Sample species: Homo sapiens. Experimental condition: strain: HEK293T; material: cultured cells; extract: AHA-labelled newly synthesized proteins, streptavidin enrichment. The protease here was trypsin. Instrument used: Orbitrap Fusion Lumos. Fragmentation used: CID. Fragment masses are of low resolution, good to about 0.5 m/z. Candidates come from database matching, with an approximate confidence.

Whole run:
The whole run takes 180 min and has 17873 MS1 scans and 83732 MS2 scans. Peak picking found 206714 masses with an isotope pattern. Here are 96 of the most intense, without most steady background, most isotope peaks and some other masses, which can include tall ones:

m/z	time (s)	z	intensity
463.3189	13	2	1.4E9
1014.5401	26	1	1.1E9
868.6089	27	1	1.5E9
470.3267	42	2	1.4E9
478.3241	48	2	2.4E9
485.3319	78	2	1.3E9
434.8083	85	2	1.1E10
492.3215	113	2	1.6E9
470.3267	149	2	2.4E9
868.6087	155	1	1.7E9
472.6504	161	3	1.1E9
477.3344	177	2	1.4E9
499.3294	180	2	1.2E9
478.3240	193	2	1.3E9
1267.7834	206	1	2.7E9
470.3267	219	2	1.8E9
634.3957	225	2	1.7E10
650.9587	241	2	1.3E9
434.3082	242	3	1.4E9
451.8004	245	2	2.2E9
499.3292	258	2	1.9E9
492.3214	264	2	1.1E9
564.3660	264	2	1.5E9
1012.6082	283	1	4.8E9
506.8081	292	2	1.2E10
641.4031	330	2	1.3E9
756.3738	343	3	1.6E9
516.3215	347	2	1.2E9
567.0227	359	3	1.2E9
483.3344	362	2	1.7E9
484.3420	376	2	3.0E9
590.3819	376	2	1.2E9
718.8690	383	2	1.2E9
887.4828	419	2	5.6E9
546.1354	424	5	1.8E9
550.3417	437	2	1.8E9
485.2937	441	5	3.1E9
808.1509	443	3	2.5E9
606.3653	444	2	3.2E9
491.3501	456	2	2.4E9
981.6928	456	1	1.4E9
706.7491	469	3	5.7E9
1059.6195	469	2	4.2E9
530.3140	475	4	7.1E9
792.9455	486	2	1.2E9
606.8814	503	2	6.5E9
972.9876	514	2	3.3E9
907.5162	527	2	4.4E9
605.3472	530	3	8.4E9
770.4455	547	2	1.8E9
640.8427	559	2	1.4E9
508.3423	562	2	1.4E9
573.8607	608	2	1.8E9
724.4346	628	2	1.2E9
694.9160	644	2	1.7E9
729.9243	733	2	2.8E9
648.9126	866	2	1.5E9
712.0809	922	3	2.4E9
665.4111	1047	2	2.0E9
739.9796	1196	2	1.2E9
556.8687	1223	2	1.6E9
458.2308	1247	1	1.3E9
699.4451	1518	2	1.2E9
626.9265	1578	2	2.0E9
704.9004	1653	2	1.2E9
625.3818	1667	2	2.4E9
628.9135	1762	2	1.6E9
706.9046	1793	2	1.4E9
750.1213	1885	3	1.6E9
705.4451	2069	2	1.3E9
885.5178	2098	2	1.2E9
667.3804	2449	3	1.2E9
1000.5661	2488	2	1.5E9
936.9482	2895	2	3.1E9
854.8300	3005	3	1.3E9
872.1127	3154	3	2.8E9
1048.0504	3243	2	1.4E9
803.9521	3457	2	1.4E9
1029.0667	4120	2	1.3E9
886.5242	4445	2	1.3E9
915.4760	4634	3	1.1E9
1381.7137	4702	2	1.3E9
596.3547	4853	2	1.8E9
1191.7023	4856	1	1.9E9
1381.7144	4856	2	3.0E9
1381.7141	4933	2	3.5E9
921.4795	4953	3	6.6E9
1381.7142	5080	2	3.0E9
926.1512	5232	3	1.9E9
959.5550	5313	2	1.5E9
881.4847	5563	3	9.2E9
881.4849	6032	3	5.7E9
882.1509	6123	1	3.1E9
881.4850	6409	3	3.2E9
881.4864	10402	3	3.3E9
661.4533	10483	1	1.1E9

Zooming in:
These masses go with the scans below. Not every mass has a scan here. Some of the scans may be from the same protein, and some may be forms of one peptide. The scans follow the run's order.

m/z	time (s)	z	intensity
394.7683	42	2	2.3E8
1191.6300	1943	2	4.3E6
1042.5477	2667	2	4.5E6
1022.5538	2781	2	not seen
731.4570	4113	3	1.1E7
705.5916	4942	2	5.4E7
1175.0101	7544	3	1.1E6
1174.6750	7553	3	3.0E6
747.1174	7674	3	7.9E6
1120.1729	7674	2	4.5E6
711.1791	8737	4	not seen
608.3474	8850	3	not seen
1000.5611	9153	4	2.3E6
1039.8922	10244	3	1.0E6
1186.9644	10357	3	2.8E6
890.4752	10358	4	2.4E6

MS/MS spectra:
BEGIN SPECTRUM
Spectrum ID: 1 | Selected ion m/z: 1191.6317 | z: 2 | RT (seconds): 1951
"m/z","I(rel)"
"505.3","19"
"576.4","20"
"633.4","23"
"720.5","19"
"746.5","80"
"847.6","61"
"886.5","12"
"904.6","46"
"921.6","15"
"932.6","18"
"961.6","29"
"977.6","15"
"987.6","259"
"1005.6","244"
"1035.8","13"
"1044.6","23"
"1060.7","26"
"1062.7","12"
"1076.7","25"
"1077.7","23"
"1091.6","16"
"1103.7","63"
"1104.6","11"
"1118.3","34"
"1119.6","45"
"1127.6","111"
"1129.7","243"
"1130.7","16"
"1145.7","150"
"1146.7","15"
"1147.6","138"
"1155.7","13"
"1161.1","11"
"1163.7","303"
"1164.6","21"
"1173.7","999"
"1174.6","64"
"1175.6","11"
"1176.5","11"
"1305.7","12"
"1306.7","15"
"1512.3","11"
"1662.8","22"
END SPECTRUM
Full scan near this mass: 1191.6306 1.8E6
Matched peaks: {"y8": 1076.7, "b10": 1305.7, "y7-H2O": 961.6}
Proposed sequence: [TMTpro]-GATGEPEVMEPALEGTGK[TMTpro] with an M+1 precursor
Probability: 0.60

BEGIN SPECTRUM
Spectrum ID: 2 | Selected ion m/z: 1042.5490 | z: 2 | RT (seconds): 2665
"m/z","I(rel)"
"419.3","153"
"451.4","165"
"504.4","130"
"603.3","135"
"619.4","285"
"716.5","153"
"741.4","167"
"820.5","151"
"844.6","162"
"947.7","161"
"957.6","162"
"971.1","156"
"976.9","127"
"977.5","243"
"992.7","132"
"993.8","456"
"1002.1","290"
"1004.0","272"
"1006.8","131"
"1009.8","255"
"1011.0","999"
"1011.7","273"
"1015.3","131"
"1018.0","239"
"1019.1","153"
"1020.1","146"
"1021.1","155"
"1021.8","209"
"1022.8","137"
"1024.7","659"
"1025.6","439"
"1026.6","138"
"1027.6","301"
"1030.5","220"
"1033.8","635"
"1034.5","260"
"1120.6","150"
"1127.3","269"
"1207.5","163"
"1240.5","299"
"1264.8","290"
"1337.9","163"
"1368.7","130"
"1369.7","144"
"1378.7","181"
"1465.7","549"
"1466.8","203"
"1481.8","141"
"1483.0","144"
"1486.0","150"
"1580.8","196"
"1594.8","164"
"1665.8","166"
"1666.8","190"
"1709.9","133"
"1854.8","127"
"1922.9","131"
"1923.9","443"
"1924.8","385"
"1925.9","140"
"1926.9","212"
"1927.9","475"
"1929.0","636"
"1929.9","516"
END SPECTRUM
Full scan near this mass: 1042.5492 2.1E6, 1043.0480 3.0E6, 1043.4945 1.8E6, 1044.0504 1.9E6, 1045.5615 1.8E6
Matched peaks: {"y4": 504.4, "y5 +V": 603.3, "y6 +L": 716.5, "y7 +Q": 844.6, "y8 +L": 957.6, "y9 +Y": 1120.6, "y10 +S": 1207.5, "y11 +G": 1264.8, "y12 +N": 1378.7, "y13 +S": 1465.7, "y14 +E": 1594.8, "y15 +A": 1665.8, "b1 +[TMTpro]-N": 419.3, "b3 +AE": 619.4, "b5 +SN": 820.5, "b8 +GSY": 1127.3, "b9 +L": 1240.5, "b10 +Q": 1368.7, "b11 +L": 1481.8, "b12 +V": 1580.8, "b13 +E": 1709.9, "precursor-H2O++": 1033.8, "y13 M+1": 1466.8, "y15 M+1": 1666.8}
Proposed sequence: [TMTpro]-NAESNGSYLQLVEISR
Probability: 0.99

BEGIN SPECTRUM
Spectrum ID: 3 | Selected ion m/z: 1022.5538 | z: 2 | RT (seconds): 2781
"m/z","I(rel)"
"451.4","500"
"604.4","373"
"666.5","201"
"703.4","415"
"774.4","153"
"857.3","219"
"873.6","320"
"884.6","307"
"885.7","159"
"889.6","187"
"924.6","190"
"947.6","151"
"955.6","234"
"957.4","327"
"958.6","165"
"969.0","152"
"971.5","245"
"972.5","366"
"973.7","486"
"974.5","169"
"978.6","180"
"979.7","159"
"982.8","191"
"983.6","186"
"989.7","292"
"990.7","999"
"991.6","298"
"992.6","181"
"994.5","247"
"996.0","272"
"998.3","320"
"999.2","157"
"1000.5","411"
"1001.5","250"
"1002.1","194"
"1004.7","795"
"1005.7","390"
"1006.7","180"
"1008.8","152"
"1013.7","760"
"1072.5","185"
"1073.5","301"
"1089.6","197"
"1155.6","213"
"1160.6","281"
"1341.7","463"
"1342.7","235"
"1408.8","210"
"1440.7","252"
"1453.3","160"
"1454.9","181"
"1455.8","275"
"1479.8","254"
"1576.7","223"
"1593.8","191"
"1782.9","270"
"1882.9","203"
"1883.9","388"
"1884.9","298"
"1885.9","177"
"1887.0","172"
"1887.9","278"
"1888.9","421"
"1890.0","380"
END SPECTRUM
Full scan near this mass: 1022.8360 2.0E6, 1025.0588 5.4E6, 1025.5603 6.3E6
Matched peaks: {"y1 +K[TMTpro]": 451.4, "y3 +SQ": 666.5, "y5 +SM": 884.6, "y6 +A": 955.6, "y8 +EA": 1155.6, "y9 +W": 1341.7, "y10 +V": 1440.7, "b3 +[TMTpro]-EAV": 604.4, "b4 +V": 703.4, "b5 +W": 889.6, "b7 +EA": 1089.6, "b8 +A": 1160.6, "b12": 1593.8, "b6-H2O": 1000.5, "b12-NH3": 1576.7, "precursor-H2O++": 1013.7, "y5 M+1": 885.7, "b6-H2O M+1": 1001.5, "y9 M+1": 1342.7}
Proposed sequence: [TMTpro]-EAVVWEAASMSQK[TMTpro]
Probability: 0.99

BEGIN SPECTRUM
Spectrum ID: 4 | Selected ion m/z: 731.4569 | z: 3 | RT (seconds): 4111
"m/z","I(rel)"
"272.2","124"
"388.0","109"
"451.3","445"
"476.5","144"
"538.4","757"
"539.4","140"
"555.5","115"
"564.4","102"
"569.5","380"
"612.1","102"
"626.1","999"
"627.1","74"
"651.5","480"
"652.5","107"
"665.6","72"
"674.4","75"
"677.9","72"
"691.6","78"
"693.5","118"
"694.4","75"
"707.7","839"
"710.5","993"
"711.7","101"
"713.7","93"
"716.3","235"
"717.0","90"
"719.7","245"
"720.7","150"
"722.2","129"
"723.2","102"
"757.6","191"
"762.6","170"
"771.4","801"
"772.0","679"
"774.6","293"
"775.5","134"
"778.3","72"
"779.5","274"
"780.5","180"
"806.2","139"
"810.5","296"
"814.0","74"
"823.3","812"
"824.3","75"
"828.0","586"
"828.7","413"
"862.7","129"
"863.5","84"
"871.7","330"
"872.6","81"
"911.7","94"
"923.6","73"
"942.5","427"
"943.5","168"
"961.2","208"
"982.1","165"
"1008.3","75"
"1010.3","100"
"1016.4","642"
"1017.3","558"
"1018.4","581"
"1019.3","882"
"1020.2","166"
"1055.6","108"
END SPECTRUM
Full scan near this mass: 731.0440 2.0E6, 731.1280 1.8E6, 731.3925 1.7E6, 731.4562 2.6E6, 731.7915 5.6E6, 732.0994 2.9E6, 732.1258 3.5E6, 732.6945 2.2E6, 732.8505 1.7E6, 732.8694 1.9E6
Matched peaks: {"y1 +K[TMTpro]": 451.3, "y2 +S": 538.4, "y3 +L": 651.5, "y4 +Q": 779.5, "y5 +Y": 942.5, "y6 +L": 1055.6, "b3++ +[TMTpro]-K[TMTpro]LT": 476.5, "b4++ +W": 569.5, "b5++ +L": 626.1, "b6++ +Y": 707.7, "b7++ +Q": 771.4, "b8++ +L": 828.0, "b9++ +S": 871.7, "b9-H2O++": 862.7, "a3": 923.6, "b7-H2O++ or y4-NH3": 762.6, "y2 M+1": 539.4, "y3 M+1": 652.5, "y4 M+1": 780.5, "y5 M+1": 943.5}
Proposed sequence: [TMTpro]-K[TMTpro]LTWLYQLSK[TMTpro]
Probability: 0.99

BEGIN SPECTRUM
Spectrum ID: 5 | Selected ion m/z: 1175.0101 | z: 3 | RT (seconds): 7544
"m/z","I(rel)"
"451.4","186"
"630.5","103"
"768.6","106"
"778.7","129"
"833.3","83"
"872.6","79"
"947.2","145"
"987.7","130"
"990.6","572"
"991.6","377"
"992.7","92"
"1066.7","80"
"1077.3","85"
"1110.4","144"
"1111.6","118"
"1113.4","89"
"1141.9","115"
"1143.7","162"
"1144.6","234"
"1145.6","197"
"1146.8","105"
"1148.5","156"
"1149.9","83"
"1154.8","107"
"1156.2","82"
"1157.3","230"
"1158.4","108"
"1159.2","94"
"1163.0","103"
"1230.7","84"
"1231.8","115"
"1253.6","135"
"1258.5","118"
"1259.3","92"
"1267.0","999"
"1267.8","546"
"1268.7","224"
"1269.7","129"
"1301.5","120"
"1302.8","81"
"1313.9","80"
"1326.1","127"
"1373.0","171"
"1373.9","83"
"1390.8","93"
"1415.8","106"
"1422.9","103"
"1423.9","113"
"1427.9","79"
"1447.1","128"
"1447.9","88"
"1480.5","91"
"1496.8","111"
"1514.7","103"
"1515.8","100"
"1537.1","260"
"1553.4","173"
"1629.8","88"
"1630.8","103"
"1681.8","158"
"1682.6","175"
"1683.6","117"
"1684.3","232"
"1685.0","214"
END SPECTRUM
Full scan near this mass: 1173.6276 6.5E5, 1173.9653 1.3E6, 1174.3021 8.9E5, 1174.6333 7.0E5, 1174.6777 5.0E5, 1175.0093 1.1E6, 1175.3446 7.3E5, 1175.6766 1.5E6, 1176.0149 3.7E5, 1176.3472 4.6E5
Matched peaks: {"y1 +K[TMTpro]": 451.4, "y4 +TLI": 778.7, "y6 +PD": 990.6, "y7 +K[TMTpro]": 1422.9, "y8++ +L": 768.6, "y9++ +E": 833.3, "y11++ +EV": 947.2, "y19++": 1390.8, "y21++ +VL": 1496.8, "y22++ +L": 1553.4, "b3 +[TMTpro]-LLV": 630.5, "b5 +LE": 872.6, "b6 +D": 987.7, "b8 +EN[Deamidated]": 1231.8, "b9 +A": 1302.8, "b12 +NVD": 1630.8, "b17++": 1267.0, "b20++ +PDT": 1423.9, "b21++ +L": 1480.5, "b22++ +I": 1537.1, "y6 M+1": 991.6}
Proposed sequence: [TMTpro]-LLVLEDEN[Deamidated]ANVDEVELK[TMTpro]PDTLIK[TMTpro]
Probability: 0.55
Not ruled out: [TMTpro]-LLVLEDENAN[Deamidated]VDEVELK[TMTpro]PDTLIK[TMTpro] 0.20
The fragments leave the site open.

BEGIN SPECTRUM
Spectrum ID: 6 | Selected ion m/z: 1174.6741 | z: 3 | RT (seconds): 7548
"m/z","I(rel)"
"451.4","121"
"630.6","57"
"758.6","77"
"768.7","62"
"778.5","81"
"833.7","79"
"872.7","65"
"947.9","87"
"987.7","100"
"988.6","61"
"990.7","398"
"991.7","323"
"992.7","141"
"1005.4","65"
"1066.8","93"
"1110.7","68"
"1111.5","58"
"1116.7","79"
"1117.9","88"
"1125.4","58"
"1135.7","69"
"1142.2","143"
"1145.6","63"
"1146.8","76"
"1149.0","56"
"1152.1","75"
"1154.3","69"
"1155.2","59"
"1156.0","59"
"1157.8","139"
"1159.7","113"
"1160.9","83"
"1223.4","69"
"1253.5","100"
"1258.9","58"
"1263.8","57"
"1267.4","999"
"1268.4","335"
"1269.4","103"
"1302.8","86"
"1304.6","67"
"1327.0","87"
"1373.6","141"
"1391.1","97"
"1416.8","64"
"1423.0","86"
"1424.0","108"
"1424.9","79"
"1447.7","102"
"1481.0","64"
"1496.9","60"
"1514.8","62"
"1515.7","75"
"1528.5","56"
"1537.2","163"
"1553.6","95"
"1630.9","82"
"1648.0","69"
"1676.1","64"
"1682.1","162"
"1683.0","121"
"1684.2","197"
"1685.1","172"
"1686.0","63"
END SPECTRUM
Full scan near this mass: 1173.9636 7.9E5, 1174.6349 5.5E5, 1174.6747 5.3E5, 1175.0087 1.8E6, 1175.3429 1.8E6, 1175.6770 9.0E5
Matched peaks: {"y1 +K[TMTpro]": 451.4, "y4 +TLI": 778.5, "y6 +PD": 990.7, "y7 +K[TMTpro]": 1423.0, "y8++ +L": 768.7, "y15++": 1146.8, "b3 +[TMTpro]-LLV": 630.6, "b5 +LE": 872.7, "b6 +D": 987.7, "b7 +E": 1116.7, "b11": 1514.8, "y9-NH3": 1648.0, "b6 M+1": 988.6}
Proposed sequence: [TMTpro]-LLVLEDENANVDEVELK[TMTpro]PDTLIK[TMTpro]
Probability: 0.99

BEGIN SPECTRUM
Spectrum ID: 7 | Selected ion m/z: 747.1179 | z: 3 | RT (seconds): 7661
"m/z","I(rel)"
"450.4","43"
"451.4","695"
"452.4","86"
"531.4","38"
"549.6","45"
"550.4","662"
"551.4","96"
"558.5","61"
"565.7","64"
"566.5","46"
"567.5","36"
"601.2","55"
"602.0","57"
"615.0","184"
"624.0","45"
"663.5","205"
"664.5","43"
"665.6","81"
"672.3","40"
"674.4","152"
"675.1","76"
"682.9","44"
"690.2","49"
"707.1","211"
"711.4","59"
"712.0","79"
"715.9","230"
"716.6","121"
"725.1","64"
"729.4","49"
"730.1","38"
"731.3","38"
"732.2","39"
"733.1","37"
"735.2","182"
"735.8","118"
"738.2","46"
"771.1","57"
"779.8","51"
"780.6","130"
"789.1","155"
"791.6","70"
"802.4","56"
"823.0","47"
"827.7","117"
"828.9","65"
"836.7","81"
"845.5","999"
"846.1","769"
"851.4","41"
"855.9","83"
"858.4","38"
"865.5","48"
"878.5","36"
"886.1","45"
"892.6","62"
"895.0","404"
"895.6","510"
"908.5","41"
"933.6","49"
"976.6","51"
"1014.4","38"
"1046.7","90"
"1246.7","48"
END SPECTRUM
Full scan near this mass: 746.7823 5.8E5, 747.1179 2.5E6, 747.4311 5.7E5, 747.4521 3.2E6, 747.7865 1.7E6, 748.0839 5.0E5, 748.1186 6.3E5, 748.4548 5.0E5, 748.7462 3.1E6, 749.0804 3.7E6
Matched peaks: {"y1 +K[TMTpro]": 451.4, "y2 +V": 550.4, "y3 +L": 663.5, "y4 +Q": 791.6, "y5 +T": 892.6, "b6": 933.6, "b7 +L": 1046.7, "b9 +SL": 1246.7, "b9++": 624.0, "b10++ +T": 674.4, "b11++ +T": 725.1, "b12++ +Q": 789.1, "b13++ +L": 845.5, "b14++ +V": 895.0, "y6-NH3": 976.6, "b9-H2O++": 615.0, "b10-H2O++": 665.6, "b11-H2O++": 715.9, "b13-H2O++": 836.7, "y1 M+1": 452.4, "y2 M+1": 551.4, "y3 M+1": 664.5}
Proposed sequence: [TMTpro]-IESEGLLSLTTQLVK[TMTpro]
Probability: 0.99

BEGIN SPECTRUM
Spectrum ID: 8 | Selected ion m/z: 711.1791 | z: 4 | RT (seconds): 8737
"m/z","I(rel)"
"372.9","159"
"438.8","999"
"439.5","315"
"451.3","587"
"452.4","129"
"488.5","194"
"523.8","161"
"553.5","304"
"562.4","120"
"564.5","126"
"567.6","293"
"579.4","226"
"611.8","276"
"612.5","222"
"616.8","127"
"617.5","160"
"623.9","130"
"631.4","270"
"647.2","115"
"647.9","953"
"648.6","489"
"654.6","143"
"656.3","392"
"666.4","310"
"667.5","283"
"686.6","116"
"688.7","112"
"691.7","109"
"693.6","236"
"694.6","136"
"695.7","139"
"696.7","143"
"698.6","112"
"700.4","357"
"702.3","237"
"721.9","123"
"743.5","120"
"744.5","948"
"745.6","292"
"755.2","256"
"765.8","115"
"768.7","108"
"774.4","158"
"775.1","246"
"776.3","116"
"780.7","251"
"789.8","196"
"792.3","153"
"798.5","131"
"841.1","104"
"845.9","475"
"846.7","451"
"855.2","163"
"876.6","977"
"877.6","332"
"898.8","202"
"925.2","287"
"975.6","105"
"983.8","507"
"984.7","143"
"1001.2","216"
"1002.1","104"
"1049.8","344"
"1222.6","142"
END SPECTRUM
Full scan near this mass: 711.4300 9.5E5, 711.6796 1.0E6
Matched peaks: {"y1 +K[TMTpro]": 451.3, "y2 +Q": 579.4, "y3 +S": 666.4, "y5 +PI": 876.6, "y5++": 438.8, "y6 +V": 975.6, "y6++": 488.5, "y8++ +SA": 567.6, "y9++ +I": 623.9, "y12++ +ITS": 774.4, "y16++": 1001.2, "y17++ +P": 1049.8, "b3 +[TMTpro]-VLN": 631.4, "b4 +L": 744.5, "b11++": 755.2, "b12++ +S": 798.5, "b13++ +I": 855.2, "b14++ +S": 898.8, "b16++ +AV": 983.8, "y2-NH3": 562.4, "b13-H2O++": 845.9, "b15-H2O++": 925.2, "y1 M+1": 452.4, "b4 M+1": 745.6, "y5 M+1": 877.6}
Proposed sequence: [TMTpro]-VLNLPPENLITSISAVPISQK[TMTpro]
Probability: 0.99

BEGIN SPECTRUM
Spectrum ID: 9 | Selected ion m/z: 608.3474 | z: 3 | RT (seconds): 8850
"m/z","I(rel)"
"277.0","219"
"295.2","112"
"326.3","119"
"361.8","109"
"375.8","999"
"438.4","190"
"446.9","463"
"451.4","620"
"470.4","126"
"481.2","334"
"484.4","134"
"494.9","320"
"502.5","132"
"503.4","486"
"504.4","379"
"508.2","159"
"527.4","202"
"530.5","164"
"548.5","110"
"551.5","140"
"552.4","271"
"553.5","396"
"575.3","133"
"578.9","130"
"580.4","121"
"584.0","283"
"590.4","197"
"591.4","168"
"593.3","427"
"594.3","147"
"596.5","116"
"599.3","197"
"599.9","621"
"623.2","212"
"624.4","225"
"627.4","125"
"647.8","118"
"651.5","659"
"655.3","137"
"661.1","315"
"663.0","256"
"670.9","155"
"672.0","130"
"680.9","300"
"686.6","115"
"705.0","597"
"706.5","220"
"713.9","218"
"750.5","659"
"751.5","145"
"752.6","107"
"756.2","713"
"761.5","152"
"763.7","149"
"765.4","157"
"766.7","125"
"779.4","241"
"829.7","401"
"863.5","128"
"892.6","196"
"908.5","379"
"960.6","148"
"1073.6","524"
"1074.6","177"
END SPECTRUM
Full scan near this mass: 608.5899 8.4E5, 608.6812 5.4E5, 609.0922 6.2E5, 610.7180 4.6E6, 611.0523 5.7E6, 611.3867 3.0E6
Matched peaks: {"y2 +EF": 295.2, "y4 +SV": 481.2, "y5 +V": 580.4, "y8 +PVS": 863.5, "y10 +PL": 1073.6, "b3 +[TMTpro]-AQF": 651.5, "b4 +V": 750.5, "b6 +PL": 960.6, "b8++ +PV": 578.9, "b13++": 829.7, "b12-H2O++": 756.2, "b4 M+1": 751.5, "y10 M+1": 1074.6}
Proposed sequence: [TMTpro]-AQFVPLPVSVSVEF
Probability: 0.99

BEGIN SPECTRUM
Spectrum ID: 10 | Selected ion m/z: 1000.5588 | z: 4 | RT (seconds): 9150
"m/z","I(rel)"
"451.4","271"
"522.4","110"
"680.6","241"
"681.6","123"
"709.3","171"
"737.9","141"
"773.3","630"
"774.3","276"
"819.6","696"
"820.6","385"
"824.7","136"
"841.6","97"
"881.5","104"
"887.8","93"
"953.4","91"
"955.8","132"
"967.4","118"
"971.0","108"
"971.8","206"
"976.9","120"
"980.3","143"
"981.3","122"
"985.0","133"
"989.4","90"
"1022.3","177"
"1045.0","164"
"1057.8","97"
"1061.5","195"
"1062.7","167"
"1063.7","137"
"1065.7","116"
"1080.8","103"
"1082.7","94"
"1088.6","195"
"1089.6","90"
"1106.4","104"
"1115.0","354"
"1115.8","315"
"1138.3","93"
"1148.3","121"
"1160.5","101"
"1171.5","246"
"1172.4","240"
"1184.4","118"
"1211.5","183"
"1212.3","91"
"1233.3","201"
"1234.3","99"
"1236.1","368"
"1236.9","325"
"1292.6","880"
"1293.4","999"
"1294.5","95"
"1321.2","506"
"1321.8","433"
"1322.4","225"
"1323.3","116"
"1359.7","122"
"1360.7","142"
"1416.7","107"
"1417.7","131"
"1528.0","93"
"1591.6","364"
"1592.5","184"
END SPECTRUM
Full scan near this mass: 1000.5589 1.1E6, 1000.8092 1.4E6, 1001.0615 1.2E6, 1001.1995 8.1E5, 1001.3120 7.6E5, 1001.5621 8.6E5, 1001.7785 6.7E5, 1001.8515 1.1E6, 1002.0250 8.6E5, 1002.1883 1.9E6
Matched peaks: {"y1 +K[TMTpro]": 451.4, "y2 +A": 522.4, "y5 +PEA": 819.6, "y10": 1359.7, "y10++": 680.6, "y11 +G": 1416.7, "b12++": 773.3, "b20++": 1171.5, "b21++ +E": 1236.1, "b22++ +L": 1292.6, "b23++ +G": 1321.2, "b12-NH3": 1528.0, "y19++ or b19++": 1115.0, "y5 M+1": 820.6}
Proposed sequence: [TMTpro]-DSGTLTLGLLLRPEGLTSVLELGPEADQPEAAK[TMTpro]
Probability: 0.90

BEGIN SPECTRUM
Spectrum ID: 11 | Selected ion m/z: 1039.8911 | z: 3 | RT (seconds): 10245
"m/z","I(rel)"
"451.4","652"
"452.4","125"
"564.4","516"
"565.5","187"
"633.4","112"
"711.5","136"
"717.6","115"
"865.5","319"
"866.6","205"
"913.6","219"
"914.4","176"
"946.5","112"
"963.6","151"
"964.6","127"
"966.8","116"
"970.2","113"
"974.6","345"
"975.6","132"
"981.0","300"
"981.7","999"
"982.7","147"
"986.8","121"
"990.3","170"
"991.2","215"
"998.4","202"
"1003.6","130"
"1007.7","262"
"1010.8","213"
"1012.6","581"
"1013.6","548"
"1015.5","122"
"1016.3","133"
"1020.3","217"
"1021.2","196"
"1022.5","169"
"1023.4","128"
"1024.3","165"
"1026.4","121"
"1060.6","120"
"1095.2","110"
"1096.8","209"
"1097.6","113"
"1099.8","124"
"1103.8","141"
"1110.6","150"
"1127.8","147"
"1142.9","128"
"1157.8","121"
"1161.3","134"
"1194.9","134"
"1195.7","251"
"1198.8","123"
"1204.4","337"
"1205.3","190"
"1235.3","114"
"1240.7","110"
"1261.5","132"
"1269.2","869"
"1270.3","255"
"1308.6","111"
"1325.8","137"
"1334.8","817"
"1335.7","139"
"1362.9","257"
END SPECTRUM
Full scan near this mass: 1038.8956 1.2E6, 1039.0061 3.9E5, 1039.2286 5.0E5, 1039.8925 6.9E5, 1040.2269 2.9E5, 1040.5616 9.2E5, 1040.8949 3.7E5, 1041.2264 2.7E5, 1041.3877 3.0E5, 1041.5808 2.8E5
Matched peaks: {"y1 +K[TMTpro]": 451.4, "y2 +I": 564.4, "y3 +F": 711.5, "y5 +DS": 913.6, "y7 +LM": 1157.8, "b5": 865.5, "b6 +F": 1012.6, "b14++": 981.0, "b18++": 1204.4, "y1 M+1": 452.4, "y2 M+1": 565.5, "b5 M+1": 866.6}
Proposed sequence: [TMTpro]-VQYGIFPDNFTFNLLMDSFIK[TMTpro]
Probability: 0.90

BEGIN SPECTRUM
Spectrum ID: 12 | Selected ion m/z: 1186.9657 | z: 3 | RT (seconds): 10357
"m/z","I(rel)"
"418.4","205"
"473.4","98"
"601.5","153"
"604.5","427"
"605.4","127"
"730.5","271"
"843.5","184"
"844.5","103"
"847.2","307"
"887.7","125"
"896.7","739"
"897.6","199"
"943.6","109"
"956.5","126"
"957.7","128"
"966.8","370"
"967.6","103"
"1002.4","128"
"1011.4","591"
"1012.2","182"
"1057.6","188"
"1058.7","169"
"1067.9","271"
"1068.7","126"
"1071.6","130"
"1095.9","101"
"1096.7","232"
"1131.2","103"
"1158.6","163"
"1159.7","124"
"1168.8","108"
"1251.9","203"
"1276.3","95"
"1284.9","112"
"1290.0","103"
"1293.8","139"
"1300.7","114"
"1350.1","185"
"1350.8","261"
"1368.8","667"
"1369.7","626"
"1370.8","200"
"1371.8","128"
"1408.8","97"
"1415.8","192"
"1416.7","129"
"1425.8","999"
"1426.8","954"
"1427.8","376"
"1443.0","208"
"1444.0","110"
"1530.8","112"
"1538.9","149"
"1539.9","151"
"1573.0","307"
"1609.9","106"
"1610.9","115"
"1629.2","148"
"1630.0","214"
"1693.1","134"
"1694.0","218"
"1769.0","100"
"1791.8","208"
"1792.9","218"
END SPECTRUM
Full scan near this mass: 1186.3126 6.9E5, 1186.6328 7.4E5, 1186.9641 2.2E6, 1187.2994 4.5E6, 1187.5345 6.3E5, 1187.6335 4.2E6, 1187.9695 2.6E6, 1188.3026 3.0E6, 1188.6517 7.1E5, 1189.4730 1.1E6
Matched peaks: {"y5": 473.4, "y6 +Q": 601.5, "y7 +E": 730.5, "y8 +L": 843.5, "y9 +L": 956.5, "y10 +T": 1057.6, "y11 +T": 1158.6, "y13 +PL": 1368.8, "y14 +G": 1425.8, "y15 +L": 1538.9, "y16 +A": 1609.9, "b1 +[TMTpro]-L": 418.4, "b2 +W": 604.5, "b5 +PEL": 943.6, "b6 +Q": 1071.6, "b8 +DN": 1300.7, "b12++": 847.2, "b13 +V": 1791.8, "b13++": 896.7, "b16++ +SAA": 1011.4, "b17++ +L": 1067.9, "b21++": 1251.9, "b24++ +TLL": 1415.8, "b28++": 1629.2, "b30++ +GA": 1693.1, "y13-H2O": 1350.8, "y14-NH3": 1408.8, "b15-H2O++": 966.8, "b2 M+1": 605.4, "y8 M+1": 844.5, "y11 M+1": 1159.7, "y13 M+1": 1369.7, "y14 M+1": 1426.8, "y15 M+1": 1539.9, "y16 M+1": 1610.9, "b13 M+1": 1792.9}
Proposed sequence: [TMTpro]-LWPELQDNGGDYVSAALGPLTTLLEQGLGAR
Probability: 0.99

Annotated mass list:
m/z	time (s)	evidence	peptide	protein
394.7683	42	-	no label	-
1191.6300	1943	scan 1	[TMTpro]-GATGEPEVMEPALEGTGK[TMTpro] with an M+1 precursor (uncertain)	NOL6, if the peptide is right
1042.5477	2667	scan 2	[TMTpro]-NAESNGSYLQLVEISR	AHSG of Bos taurus, a contaminant
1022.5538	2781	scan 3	[TMTpro]-EAVVWEAASMSQK[TMTpro]	NOL6
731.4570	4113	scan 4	[TMTpro]-K[TMTpro]LTWLYQLSK[TMTpro]	CUL1
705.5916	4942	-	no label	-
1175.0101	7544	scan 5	[TMTpro]-LLVLEDEN[Deamidated]ANVDEVELK[TMTpro]PDTLIK[TMTpro] (uncertain)	CUL1, if the peptide is right
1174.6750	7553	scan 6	[TMTpro]-LLVLEDENANVDEVELK[TMTpro]PDTLIK[TMTpro]	CUL1
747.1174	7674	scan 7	[TMTpro]-IESEGLLSLTTQLVK[TMTpro]	MRPS27
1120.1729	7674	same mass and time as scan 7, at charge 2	[TMTpro]-IESEGLLSLTTQLVK[TMTpro]	MRPS27
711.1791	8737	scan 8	[TMTpro]-VLNLPPENLITSISAVPISQK[TMTpro]	RARS2
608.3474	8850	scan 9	[TMTpro]-AQFVPLPVSVSVEF	AHSG of Bos taurus, a contaminant
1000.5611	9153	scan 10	[TMTpro]-DSGTLTLGLLLRPEGLTSVLELGPEADQPEAAK[TMTpro]	NOL6
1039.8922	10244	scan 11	[TMTpro]-VQYGIFPDNFTFNLLMDSFIK[TMTpro]	MRPS27
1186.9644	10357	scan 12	[TMTpro]-LWPELQDNGGDYVSAALGPLTTLLEQGLGAR	NOL6
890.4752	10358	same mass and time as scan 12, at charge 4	[TMTpro]-LWPELQDNGGDYVSAALGPLTTLLEQGLGAR	NOL6

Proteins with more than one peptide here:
- Scans 2 and 9: 2 peptides of Alpha-2-HS-glycoprotein (AHSG, P12763, Bos taurus), a common contaminant. These scans cover residues 172-201 of its 359 residues.
- Scans 3, 10 and 12: 3 peptides of Nucleolar protein 6 (NOL6, Q9H6R4). These scans cover residues 491-521, 546-578 and 599-611 of its 1146 residues. Scan 1 may belong here too.
- Scans 4 and 6: 2 peptides of Cullin-1 (CUL1, Q13616). These scans cover residues 578-587 and 648-670 of its 776 residues. Scan 5 may belong here too.
- Scans 7 and 11: 2 peptides of Small ribosomal subunit protein mS27 (MRPS27, Q92552). These scans cover residues 133-153 and 347-361 of its 414 residues.